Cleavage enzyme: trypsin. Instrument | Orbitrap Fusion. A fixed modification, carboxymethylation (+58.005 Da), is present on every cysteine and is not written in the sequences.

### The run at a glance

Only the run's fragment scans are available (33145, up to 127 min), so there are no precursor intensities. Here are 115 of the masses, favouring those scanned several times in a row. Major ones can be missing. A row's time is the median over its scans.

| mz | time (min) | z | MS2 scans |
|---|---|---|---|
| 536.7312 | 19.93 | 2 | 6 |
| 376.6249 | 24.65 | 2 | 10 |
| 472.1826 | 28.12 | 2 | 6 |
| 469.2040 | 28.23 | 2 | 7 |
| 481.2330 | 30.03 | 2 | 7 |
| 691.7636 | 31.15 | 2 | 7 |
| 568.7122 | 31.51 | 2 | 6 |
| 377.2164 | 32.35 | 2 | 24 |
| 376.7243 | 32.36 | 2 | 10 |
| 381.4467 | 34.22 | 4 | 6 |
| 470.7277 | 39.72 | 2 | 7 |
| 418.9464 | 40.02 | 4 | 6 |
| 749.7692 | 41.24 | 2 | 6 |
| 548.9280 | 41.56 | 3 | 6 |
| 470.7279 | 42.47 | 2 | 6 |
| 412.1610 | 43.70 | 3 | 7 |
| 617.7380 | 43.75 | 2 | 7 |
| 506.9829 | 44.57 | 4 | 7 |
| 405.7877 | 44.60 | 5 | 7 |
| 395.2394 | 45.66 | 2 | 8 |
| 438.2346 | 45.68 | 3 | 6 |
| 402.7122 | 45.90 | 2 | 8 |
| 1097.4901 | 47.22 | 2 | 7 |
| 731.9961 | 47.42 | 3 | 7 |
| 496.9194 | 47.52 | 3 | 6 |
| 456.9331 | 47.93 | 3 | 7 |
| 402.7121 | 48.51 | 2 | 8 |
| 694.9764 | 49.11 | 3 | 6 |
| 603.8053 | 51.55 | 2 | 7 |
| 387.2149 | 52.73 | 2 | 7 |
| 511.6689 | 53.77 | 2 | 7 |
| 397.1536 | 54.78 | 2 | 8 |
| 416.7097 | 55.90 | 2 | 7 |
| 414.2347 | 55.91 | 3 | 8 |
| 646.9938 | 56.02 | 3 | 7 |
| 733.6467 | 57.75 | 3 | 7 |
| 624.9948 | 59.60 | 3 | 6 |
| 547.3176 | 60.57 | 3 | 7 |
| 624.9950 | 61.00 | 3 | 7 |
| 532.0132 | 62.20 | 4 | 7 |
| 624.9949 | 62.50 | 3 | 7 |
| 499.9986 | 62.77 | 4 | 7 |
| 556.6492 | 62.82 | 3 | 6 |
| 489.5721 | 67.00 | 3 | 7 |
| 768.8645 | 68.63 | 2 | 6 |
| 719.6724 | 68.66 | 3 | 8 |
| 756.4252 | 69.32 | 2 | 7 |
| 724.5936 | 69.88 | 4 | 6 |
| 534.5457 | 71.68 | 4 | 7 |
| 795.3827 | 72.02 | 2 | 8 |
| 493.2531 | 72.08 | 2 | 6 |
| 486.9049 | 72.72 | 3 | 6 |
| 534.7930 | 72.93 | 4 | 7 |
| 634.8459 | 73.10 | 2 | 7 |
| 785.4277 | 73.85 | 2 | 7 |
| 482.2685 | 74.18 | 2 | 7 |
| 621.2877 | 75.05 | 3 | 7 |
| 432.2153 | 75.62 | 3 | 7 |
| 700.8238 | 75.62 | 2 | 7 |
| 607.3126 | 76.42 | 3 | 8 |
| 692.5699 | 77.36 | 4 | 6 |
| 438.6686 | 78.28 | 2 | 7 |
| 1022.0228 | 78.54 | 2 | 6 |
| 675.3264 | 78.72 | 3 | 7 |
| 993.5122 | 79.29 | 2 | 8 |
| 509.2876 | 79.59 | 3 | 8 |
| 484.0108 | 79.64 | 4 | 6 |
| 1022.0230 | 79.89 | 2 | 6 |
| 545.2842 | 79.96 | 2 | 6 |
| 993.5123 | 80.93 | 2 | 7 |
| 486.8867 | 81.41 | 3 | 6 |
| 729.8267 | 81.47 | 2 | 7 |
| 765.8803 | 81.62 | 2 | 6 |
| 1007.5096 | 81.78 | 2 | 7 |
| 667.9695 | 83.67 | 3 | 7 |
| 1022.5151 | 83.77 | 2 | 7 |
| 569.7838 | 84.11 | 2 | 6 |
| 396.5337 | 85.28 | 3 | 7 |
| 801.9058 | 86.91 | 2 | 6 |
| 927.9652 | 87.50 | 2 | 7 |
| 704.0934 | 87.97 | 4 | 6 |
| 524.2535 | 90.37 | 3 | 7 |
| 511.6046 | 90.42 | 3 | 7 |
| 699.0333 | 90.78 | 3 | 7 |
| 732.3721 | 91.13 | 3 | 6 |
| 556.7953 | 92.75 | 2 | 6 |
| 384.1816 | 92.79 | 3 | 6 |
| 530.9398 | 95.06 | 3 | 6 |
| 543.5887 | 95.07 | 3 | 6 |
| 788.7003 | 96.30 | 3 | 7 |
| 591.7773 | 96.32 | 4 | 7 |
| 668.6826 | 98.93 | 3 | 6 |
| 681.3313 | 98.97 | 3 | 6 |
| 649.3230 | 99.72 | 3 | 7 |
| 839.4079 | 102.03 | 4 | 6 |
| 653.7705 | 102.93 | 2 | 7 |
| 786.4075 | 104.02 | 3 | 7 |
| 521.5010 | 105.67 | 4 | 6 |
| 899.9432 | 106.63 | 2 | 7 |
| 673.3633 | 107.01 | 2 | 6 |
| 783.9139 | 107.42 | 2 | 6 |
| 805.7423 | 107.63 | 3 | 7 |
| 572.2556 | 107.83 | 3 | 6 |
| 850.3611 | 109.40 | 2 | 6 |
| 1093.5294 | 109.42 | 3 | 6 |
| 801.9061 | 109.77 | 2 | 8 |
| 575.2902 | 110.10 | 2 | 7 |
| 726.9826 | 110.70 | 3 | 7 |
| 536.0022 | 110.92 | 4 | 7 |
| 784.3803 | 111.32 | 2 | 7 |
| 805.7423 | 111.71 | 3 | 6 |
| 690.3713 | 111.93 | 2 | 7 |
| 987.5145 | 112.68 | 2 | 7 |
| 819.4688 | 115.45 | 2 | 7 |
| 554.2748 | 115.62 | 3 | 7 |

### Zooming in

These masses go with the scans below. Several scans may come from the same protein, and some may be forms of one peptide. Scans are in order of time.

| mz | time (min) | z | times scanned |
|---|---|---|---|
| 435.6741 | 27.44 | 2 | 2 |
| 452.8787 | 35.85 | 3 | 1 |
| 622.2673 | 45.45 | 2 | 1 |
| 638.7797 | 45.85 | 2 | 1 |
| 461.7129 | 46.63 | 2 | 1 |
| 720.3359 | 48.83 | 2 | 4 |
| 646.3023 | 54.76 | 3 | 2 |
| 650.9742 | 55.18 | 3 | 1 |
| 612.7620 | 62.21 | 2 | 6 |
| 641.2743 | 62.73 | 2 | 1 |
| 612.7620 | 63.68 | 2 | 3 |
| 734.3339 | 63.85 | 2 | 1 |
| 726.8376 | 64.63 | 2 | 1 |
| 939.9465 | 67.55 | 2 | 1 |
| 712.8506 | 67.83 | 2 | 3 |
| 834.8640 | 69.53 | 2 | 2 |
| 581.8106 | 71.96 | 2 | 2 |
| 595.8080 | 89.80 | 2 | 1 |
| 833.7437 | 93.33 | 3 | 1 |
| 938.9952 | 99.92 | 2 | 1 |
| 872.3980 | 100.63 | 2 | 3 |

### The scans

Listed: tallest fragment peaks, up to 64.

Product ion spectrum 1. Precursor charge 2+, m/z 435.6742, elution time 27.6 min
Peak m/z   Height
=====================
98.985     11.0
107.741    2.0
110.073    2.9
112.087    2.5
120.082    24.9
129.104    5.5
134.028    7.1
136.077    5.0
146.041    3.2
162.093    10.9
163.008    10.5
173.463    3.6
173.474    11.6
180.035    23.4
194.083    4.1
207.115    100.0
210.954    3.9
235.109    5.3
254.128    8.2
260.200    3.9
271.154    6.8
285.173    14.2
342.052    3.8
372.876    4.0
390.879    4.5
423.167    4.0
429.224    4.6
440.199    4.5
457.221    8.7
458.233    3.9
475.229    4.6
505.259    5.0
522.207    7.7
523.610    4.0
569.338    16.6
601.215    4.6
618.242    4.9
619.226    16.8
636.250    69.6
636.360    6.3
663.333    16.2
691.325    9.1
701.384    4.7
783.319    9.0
Candidate peptides: {"SFNRGEC": "near certain, 99%"}
Peak labels: 207.115 a2 | 636.250 y5 | 120.082 Imm-F | 180.035 y1 | 619.226 y5-NH3 | 663.333 a6 | 691.325 b6 | 783.319 y6 | 457.221 internal-NRGE | 522.207 y4 | 271.154 internal-NR | 235.109 b2 | 505.259 b4 | 618.242 y5-H2O | 112.087 Imm-R-NH3

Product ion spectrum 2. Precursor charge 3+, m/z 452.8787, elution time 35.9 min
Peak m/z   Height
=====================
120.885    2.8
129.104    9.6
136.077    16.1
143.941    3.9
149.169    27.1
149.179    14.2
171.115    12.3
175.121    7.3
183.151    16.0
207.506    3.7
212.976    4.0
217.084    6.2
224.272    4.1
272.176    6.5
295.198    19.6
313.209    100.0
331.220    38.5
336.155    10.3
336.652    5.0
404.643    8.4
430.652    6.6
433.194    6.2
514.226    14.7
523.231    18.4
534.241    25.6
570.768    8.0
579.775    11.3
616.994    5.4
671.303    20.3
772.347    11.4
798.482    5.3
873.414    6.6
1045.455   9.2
Candidate peptides: {"TPLGDTTHTCPR": "near certain, 99%"}
Peak labels: 534.241 y4 | 671.303 y5 | 523.231 y9(2+) | 514.226 y9-H2O(2+) | 171.115 a2 | 772.347 y6 | 579.775 y10(2+) | 336.155 y5(2+) | 1045.455 y9 | 570.768 y10-H2O(2+) | 175.121 y1 | 873.414 y7 | 272.176 y2 | 433.194 y3

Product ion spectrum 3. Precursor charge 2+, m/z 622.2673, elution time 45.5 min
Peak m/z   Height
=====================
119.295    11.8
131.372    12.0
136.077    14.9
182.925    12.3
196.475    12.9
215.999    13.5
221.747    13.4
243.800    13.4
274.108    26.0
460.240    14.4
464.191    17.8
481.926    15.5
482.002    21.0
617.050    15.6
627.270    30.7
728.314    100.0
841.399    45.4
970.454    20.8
Candidate peptides: {"TGDEITYQCR": "very likely, 90%"}
Peak labels: 728.314 y5 | 841.399 y6 | 274.108 b3 | 464.191 y3 | 136.077 Imm-Y

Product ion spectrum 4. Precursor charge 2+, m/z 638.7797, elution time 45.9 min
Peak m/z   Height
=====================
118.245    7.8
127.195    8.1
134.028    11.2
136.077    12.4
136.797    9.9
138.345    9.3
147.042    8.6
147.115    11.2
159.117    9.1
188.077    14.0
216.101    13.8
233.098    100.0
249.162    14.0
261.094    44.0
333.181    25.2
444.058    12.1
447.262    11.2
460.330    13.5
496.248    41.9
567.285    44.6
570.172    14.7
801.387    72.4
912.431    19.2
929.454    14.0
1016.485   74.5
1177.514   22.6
Candidate peptides: {"VCSQYAAYGEK": "near certain, 99%"}
Peak labels: 233.098 a2 | 1016.485 y9 | 801.387 y7 | 567.285 y5 | 261.094 b2 | 496.248 y4 | 333.181 y3 | 912.431 y8-NH3 | 929.454 y8 | 216.101 internal-SQ | 136.077 Imm-Y | 147.115 y1

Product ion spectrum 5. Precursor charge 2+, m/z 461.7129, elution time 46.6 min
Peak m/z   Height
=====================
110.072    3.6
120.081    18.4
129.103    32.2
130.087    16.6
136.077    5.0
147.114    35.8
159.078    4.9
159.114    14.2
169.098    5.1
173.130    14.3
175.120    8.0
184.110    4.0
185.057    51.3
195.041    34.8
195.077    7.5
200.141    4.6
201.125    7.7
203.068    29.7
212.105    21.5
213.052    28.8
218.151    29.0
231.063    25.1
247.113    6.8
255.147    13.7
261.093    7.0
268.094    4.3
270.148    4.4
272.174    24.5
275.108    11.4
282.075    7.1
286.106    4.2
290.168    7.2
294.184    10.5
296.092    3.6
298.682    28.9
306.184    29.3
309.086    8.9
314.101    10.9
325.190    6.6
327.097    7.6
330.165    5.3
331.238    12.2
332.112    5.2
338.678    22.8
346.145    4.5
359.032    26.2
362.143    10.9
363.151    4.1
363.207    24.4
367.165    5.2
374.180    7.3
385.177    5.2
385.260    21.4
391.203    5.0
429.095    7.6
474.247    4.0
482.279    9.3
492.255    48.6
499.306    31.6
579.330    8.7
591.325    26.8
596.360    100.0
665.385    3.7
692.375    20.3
Candidate peptides: {"DDTVCLAK": "near certain, 99%"}
Peak labels: 492.255 y4 | 147.114 y1 | 129.103 y1-H2O | 203.068 a2 | 218.151 y2 | 213.052 b2-H2O | 591.325 y5 | 231.063 b2 | 692.375 y6 | 130.087 y1-NH3 | 331.238 y3 | 362.143 internal-TVC | 314.101 b3-H2O | 201.125 y2-NH3 | 374.180 internal-VCL | 332.112 b3 | 200.141 y2-H2O | 346.145 internal-CLA | 474.247 y4-H2O

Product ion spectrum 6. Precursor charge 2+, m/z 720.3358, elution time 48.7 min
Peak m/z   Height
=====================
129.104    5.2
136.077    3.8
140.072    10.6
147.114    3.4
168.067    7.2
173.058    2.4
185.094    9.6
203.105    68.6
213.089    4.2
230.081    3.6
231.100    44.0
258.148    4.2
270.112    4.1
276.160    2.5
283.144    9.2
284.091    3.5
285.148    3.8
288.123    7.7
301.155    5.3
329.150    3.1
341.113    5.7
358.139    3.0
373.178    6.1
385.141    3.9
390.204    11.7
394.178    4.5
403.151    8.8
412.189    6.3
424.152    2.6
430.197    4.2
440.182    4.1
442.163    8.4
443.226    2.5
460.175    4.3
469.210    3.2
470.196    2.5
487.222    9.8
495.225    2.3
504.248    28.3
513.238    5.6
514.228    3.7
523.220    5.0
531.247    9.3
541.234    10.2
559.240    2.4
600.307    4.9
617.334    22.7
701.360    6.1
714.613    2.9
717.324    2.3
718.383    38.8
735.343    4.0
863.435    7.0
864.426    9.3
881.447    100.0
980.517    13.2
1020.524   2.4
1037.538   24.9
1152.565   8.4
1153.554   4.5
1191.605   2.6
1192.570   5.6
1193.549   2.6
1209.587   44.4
Candidate peptides: {"TEGDGVYTLNNEK": "near certain, 99%"}
Peak labels: 881.447 y7 | 203.105 a2 | 1209.587 y11 | 231.100 b2 | 718.383 y6 | 504.248 y4 | 1037.538 y9 | 617.334 y5 | 980.517 y8 | 390.204 y3 | 541.234 b6-H2O | 487.222 y4-NH3 | 531.247 a6 | 864.426 y7-NH3 | 403.151 b4 | 1152.565 y10 | 442.163 b5-H2O | 288.123 b3 | 863.435 y7-H2O | 373.178 y3-NH3 | 701.360 y6-NH3 | 1192.570 y11-NH3 | 129.104 y1-H2O | 600.307 y5-NH3 | 460.175 b5 | 213.089 b2-H2O | 258.148 y2-H2O | 270.112 b3-H2O | 385.141 b4-H2O | 136.077 Imm-Y | 230.081 internal-GDG | 147.114 y1 | 329.150 internal-GDGV | 358.139 internal-NNE | 276.160 y2 | 173.058 internal-GD | 559.240 b6

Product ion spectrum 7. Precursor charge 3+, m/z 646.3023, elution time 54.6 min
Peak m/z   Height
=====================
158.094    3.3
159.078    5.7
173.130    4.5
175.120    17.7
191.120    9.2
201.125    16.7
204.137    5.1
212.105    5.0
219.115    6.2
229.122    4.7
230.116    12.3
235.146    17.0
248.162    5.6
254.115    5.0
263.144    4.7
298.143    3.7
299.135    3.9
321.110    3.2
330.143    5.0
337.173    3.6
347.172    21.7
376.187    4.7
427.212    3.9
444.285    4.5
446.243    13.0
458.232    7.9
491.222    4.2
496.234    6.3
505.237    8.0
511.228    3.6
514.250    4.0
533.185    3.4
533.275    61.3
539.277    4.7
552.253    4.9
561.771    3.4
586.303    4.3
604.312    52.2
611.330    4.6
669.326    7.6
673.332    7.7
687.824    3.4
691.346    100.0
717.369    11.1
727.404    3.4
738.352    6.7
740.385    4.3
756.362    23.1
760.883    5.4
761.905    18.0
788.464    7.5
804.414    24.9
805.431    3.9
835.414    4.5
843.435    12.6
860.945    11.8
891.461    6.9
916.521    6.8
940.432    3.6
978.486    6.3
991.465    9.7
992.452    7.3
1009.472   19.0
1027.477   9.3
Candidate peptides: {"(+42.01)-DIQM(+15.99)TQSPSSLSASVGDR": "near certain, 98%"}
Peak labels: 691.346 y7 | 533.275 y5 | 604.312 y6 | 347.172 y3 | 175.120 y1 | 201.125 internal-SL | 446.243 y4 | 230.116 internal-TQ | 673.332 y7-H2O | 891.461 y9 | 978.486 y10 | 159.078 internal-SA | 330.143 y3-NH3 | 212.105 internal-TQ-H2O | 173.130 internal-SL-CO | 586.303 y6-H2O | 337.173 y7-H2O(2+) | 687.824 y14-NH3(2+) | 158.094 y1-NH3

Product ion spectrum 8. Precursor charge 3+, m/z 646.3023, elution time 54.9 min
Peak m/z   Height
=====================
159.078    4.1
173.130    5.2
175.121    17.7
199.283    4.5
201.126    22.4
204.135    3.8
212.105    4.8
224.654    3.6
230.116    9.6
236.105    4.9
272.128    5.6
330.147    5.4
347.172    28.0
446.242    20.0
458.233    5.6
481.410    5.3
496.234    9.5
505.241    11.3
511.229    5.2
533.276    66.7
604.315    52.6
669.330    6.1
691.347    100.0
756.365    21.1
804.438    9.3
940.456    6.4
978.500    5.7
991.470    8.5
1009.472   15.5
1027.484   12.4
Same precursor as scan 7 and at about the same time. Recurring here: scan 7's y1, y3, y4, y5, y6, y7 and y10.
Candidate peptides: {"(+42.01)-DIQM(+15.99)TQSPSSLSASVGDR": "very likely, 90%"}
Peak labels: 691.347 y7 | 533.276 y5 | 604.315 y6 | 347.172 y3 | 201.126 internal-SL | 446.242 y4 | 175.121 y1 | 230.116 internal-TQ | 804.438 y8 | 978.500 y10 | 272.128 internal-SPS | 330.147 y3-NH3 | 173.130 internal-SL-CO | 212.105 internal-TQ-H2O | 159.078 internal-SA

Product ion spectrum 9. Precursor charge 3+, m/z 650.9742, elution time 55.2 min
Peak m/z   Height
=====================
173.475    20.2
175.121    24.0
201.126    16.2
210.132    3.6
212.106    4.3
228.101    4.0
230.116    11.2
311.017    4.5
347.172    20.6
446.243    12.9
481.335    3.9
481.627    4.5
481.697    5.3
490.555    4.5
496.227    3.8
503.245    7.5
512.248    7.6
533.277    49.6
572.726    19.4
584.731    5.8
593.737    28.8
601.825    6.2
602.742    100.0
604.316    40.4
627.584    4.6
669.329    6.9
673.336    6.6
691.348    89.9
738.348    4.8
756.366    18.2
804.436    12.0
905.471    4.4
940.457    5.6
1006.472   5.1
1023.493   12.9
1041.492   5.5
Candidate peptides: {"(+42.01)-DIQM(+15.99)TQSPSTLSASVGDR": "very likely, 90%"}
Peak labels: 691.348 y7 | 533.277 y5 | 604.316 y6 | 175.121 y1 | 347.172 y3 | 201.126 internal-LS | 446.243 y4 | 804.436 y8 | 230.116 internal-TQ | 673.336 y7-H2O | 212.106 internal-TQ-H2O

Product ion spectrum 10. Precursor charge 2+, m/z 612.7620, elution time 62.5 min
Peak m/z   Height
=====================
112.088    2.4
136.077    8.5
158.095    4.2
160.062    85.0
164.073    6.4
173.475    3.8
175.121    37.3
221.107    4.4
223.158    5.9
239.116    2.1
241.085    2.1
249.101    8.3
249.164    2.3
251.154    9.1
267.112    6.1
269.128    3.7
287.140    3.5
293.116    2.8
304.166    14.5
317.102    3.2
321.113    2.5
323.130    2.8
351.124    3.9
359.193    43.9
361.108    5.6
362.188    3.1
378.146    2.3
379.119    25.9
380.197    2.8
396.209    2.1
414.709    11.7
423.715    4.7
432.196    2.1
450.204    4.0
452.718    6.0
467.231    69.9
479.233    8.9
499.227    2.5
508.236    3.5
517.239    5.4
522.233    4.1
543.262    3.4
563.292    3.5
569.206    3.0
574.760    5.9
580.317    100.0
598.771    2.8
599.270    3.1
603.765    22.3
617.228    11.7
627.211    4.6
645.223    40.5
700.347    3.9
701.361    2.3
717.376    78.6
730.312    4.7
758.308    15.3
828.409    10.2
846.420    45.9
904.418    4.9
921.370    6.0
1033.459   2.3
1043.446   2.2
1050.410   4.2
Candidate peptides: {"(+27.99)-GEEDWLYER": "very likely, 90%"}
Peak labels: 580.317 y4 | 467.231 y3 | 645.223 b5 | 175.121 y1 | 603.765 p-H2O(2+) | 758.308 b6 | 304.166 y2 | 617.228 a5 | 136.077 Imm-Y | 921.370 b7 | 730.312 a6 | 627.211 b5-H2O | 158.095 y1-NH3 | 1050.410 b8 | 450.204 y3-NH3 | 563.292 y4-NH3 | 287.140 y2-NH3 | 293.116 internal-YE | 112.088 Imm-R-NH3

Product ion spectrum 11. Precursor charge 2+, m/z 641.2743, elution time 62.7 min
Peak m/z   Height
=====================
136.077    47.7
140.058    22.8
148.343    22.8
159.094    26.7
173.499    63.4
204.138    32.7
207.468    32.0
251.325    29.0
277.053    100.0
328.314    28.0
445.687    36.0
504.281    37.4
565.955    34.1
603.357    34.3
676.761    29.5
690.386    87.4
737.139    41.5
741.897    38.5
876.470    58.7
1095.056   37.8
Candidate peptides: {"CDEWSVNSVGK": "near certain, 99%"}
Peak labels: 277.053 b2 | 690.386 y7 | 876.470 y8 | 504.281 y5 | 603.357 y6 | 204.138 y2 | 159.094 Imm-W

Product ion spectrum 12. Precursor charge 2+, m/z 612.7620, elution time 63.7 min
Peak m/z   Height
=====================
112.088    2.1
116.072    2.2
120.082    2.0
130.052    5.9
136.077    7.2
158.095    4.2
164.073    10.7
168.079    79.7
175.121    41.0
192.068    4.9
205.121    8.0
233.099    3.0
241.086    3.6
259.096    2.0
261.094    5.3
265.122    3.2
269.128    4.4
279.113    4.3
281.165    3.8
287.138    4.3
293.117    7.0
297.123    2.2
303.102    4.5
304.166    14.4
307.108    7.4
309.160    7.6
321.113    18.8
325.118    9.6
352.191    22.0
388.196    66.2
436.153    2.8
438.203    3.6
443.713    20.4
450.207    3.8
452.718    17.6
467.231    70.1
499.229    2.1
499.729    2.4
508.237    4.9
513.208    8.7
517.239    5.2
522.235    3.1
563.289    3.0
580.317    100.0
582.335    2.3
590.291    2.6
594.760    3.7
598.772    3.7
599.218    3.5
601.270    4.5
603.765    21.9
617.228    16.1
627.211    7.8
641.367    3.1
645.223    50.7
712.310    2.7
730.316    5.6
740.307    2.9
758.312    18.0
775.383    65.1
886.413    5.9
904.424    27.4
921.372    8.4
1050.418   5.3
The same precursor as scan 10. The peaks in common include that scan's b5, b6, b7, b8, y1, y2, y3 and y4.
Candidate peptides: {"(+27.99)-GEEDWLYER": "very likely, 90%"}
Peak labels: 580.317 y4 | 467.231 y3 | 645.223 b5 | 175.121 y1 | 603.765 p-H2O(2+) | 758.312 b6 | 617.228 a5 | 304.166 y2 | 921.372 b7 | 627.211 b5-H2O | 136.077 Imm-Y | 293.117 internal-YE | 730.316 a6 | 1050.418 b8 | 287.138 y2-NH3 | 158.095 y1-NH3 | 450.207 y3-NH3 | 241.086 internal-EE-H2O | 265.122 internal-YE-CO | 563.289 y4-NH3 | 112.088 Imm-R-NH3 | 259.096 internal-EE

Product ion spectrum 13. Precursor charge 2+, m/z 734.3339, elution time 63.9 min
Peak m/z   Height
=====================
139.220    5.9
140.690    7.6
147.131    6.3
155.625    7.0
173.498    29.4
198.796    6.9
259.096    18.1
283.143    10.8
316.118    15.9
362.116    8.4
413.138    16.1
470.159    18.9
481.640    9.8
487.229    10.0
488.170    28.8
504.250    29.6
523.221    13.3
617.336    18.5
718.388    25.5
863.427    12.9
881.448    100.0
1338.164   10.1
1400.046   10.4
Relative to scan 6, this peptide measures about 28.00 Da heavier. Recurring here: that scan's y4, y5, y6 and y7. Moved by the same mass: that scan's b2 to 259.096, b3 to 316.118, b5 to 488.170.
Candidate peptides: {"(+27.99)-TEGDGVYTLNNEK": "likely, 75%", "T(+27.99)EGDGVYTLNNEK": "long shot, 15%"}
The doubt is over which residue is modified.
Peak labels, assuming the first: 881.448 y7 | 504.250 y4 | 488.170 b5 | 718.388 y6 | 470.159 b5-H2O | 617.336 y5 | 259.096 b2 | 413.138 b4-H2O | 316.118 b3

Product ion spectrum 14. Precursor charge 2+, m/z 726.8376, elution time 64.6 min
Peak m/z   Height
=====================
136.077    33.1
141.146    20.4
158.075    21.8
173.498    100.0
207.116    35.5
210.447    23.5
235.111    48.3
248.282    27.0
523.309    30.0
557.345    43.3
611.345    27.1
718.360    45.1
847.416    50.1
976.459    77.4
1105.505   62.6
Candidate peptides: {"AYLEEECPATLR": "very likely, 90%"}
Peak labels: 976.459 y8 | 1105.505 y9 | 847.416 y7 | 235.111 b2 | 718.360 y6 | 557.345 y5 | 207.116 a2 | 136.077 Imm-Y

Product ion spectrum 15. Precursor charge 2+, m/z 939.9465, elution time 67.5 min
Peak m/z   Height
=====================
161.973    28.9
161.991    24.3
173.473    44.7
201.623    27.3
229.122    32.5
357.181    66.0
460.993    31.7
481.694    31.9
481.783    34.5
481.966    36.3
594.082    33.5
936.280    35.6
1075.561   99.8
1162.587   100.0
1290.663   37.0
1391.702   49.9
Candidate peptides: {"DIQMTQSPSSLSASVGDR": "toss-up, 60%"}
Peak labels: 1162.587 y12 | 357.181 b3 | 1391.702 y14 | 229.122 b2

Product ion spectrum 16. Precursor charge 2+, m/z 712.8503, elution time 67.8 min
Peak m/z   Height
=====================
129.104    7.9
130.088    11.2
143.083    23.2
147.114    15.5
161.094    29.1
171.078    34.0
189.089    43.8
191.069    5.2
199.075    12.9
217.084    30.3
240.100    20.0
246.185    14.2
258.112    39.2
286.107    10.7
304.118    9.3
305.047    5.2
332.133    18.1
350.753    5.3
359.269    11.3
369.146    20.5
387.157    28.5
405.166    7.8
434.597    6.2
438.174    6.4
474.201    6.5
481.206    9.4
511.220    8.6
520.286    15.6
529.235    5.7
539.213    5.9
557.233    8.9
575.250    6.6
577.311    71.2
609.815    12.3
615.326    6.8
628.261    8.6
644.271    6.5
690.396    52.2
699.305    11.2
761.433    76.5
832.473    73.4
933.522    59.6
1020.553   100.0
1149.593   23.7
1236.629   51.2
Candidate peptides: {"STSESTAALGCLVK": "near certain, 99%"}
Peak labels: 1020.553 y10 | 761.433 y7 | 832.473 y8 | 577.311 y5 | 933.522 y9 | 690.396 y6 | 1236.629 y12 | 189.089 b2 | 258.112 b3-H2O | 171.078 b2-H2O | 217.084 internal-SE | 161.094 a2 | 387.157 b4-H2O | 1149.593 y11 | 143.083 internal-AA | 332.133 internal-LGC | 520.286 y4 | 147.114 y1 | 246.185 y2 | 199.075 internal-SE-H2O | 609.815 y12-H2O(2+) | 359.269 y3 | 130.088 y1-NH3 | 286.107 internal-SES-H2O | 304.118 internal-SES | 129.104 y1-H2O | 405.166 b4

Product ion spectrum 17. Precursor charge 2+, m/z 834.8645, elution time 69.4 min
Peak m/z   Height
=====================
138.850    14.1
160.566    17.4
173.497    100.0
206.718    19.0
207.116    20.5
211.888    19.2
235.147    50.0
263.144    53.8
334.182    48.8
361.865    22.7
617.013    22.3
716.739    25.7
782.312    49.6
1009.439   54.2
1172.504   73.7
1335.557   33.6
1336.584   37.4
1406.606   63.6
Candidate peptides: {"VYAYYNLEESCTR": "very likely, 90%"}
Peak labels: 1172.504 y9 | 1406.606 y11 | 1009.439 y8 | 263.144 b2 | 235.147 a2 | 782.312 y6 | 334.182 b3 | 1335.557 y10

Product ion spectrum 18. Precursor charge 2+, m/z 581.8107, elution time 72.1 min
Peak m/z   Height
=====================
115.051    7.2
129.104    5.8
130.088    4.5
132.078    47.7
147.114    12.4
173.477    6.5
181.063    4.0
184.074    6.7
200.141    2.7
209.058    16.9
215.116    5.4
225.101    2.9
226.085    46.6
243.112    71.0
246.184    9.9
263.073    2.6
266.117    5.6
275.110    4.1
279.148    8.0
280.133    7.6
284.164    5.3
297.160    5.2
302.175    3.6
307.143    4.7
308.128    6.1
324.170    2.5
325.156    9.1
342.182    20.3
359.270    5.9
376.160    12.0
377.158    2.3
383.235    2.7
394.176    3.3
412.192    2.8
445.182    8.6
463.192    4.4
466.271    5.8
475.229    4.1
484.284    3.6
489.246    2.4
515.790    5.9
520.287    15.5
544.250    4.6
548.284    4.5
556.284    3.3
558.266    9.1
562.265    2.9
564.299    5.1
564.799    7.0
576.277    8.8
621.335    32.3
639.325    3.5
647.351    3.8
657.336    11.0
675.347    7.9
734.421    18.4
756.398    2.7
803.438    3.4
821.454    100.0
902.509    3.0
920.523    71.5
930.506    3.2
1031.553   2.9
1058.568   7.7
Candidate peptides: {"NQVSLTCLVK": "near certain, 99%"}
Peak labels: 821.454 y7 | 920.523 y8 | 243.112 b2 | 226.085 b2-NH3 | 621.335 y5 | 342.182 b3 | 734.421 y6 | 520.287 y4 | 147.114 y1 | 376.160 internal-LTC | 246.184 y2 | 325.156 b3-NH3 | 359.270 y3 | 515.790 y9-H2O(2+) | 129.104 y1-H2O | 215.116 a2 | 284.164 internal-SLT-H2O | 130.088 y1-NH3 | 463.192 internal-SLTC | 475.229 internal-TCLV | 275.110 internal-CL | 302.175 internal-SLT | 803.438 y7-H2O | 902.509 y8-H2O | 225.101 b2-H2O | 1031.553 y9-NH3 | 412.192 b4-NH3 | 263.073 internal-TC | 324.170 b3-H2O | 489.246 internal-LTCL

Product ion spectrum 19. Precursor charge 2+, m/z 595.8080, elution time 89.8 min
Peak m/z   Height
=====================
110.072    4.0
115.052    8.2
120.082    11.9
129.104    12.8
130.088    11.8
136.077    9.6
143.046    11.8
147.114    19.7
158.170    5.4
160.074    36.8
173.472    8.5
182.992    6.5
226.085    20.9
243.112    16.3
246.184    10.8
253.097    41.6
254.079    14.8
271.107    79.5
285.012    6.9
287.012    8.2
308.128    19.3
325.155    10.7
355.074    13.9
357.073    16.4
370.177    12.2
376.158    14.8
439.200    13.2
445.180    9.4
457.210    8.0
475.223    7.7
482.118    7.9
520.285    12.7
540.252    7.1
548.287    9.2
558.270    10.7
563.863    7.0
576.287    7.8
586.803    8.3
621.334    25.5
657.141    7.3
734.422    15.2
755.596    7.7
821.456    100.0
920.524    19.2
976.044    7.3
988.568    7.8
Compared with scan 18, the neutral mass is about 27.99 Da heavier. Shared peaks include that scan's y1, y2, y4, y5, y6, y7 and y8. Shifted by that mass: scan 18's b2 to 271.107, b3 to 370.177.
Candidate peptides: {"(+27.99)-NQVSLTCLVK": "very likely, 85%"}
Peak labels: 821.456 y7 | 271.107 b2 | 253.097 b2-H2O | 621.334 y5 | 147.114 y1 | 920.524 y8 | 243.112 a2 | 734.422 y6 | 376.158 internal-LTC | 254.079 b2-NH3 | 439.200 b4-H2O | 129.104 y1-H2O | 520.285 y4 | 370.177 b3 | 143.046 b1 | 130.088 y1-NH3 | 246.184 y2 | 586.803 p-H2O(2+) | 115.052 a1 | 457.210 b4

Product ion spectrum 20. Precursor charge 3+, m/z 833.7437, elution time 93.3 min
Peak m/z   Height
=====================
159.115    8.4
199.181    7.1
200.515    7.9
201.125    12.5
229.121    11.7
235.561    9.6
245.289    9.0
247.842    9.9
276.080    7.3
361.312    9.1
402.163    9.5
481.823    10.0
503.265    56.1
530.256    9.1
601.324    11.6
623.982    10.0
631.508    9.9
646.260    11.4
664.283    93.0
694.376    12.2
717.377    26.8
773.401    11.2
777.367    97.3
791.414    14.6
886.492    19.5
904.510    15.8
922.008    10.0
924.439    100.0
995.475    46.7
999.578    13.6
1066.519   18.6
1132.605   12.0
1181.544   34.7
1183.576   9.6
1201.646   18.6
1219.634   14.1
Candidate peptides: {"EVGTPHGIILDSVDAAFICPGSSR": "very likely, 90%"}
Peak labels: 924.439 y8 | 777.367 y7 | 664.283 y6 | 503.265 y5 | 995.475 y9 | 1181.544 y11 | 717.377 b14(2+) | 886.492 b9-H2O | 1201.646 b12-H2O | 1066.519 y10 | 904.510 b9 | 791.414 b8 | 999.578 b10-H2O | 201.125 a2 | 1132.605 b11 | 229.121 b2 | 601.324 b12-H2O(2+) | 773.401 b8-H2O

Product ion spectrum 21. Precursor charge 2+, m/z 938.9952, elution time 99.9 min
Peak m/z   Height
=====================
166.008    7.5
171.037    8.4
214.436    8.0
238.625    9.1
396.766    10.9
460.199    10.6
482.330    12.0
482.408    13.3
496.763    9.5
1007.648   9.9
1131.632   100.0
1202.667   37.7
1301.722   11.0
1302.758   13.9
Candidate peptides: {"VTLTCVAPLSGVDFQLR": "toss-up, 60%"}
Peak labels: 1131.632 y10 | 1202.667 y11 | 1301.722 y12

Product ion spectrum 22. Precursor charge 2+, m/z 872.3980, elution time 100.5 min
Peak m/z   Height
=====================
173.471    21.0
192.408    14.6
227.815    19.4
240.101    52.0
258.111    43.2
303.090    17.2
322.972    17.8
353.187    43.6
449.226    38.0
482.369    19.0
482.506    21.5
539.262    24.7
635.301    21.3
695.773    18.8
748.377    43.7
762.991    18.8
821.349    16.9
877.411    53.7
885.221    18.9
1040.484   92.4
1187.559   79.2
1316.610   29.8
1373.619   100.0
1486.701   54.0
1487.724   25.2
Candidate peptides: {"EQLGEFYEALDCLR": "near certain, 99%"}
Peak labels: 1373.619 y11 | 1040.484 y8 | 1187.559 y9 | 1486.701 y12 | 877.411 y7 | 240.101 b2-H2O | 748.377 y6 | 353.187 b3-H2O | 258.111 b2 | 449.226 y3 | 1316.610 y10 | 539.262 b5-H2O

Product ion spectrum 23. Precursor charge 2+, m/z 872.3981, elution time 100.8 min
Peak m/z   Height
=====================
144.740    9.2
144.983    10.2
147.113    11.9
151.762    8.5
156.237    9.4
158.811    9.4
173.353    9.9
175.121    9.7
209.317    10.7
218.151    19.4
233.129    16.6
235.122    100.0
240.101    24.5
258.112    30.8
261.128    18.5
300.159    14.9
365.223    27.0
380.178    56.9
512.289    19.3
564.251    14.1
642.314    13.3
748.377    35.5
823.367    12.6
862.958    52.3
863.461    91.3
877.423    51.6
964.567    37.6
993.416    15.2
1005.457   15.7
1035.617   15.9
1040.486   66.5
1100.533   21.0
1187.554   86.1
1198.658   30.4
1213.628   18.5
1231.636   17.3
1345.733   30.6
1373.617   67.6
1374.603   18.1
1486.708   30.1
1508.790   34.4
The same precursor as scan 22 and at about the same time. Shared peaks include that scan's b2, y6, y7, y8, y9, y11 and y12.
Candidate peptides: {"EQLGEFYEALDCLR": "near certain, 99%"}
Peak labels: 1187.554 y9 | 1373.617 y11 | 1040.486 y8 | 877.423 y7 | 748.377 y6 | 258.112 b2 | 1486.708 y12 | 240.101 b2-H2O | 300.159 internal-LGE | 564.251 y4 | 175.121 y1
Further peaks fit a co-eluting peptide: HPYFYAPELLFFAK (2+, m/z 871.95): 147.113 y1 | 218.151 y2 | 235.122 b2 | 365.223 y3 | 964.567 y8 | 1005.457 b8 | 1198.658 y10 | 1231.636 b10 | 1345.733 y11

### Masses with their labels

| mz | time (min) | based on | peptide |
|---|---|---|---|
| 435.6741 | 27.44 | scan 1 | SFNRGEC |
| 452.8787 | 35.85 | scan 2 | TPLGDTTHTCPR |
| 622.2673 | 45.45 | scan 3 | TGDEITYQCR |
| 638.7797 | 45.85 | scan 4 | VCSQYAAYGEK |
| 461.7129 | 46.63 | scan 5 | DDTVCLAK |
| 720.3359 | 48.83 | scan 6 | TEGDGVYTLNNEK |
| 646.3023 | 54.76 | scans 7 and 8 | (+42.01)-DIQM(+15.99)TQSPSSLSASVGDR |
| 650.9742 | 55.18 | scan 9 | (+42.01)-DIQM(+15.99)TQSPSTLSASVGDR |
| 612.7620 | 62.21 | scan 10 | (+27.99)-GEEDWLYER |
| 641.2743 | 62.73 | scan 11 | CDEWSVNSVGK |
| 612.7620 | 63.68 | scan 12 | (+27.99)-GEEDWLYER |
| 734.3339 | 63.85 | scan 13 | (+27.99)-TEGDGVYTLNNEK (site uncertain) |
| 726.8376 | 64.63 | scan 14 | AYLEEECPATLR |
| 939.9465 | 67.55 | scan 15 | DIQMTQSPSSLSASVGDR (uncertain) |
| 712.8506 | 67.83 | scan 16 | STSESTAALGCLVK |
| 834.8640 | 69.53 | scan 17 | VYAYYNLEESCTR |
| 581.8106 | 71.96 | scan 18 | NQVSLTCLVK |
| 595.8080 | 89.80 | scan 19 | (+27.99)-NQVSLTCLVK |
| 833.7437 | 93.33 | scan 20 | EVGTPHGIILDSVDAAFICPGSSR |
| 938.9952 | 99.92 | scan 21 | VTLTCVAPLSGVDFQLR (uncertain) |
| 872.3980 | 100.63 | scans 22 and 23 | EQLGEFYEALDCLR |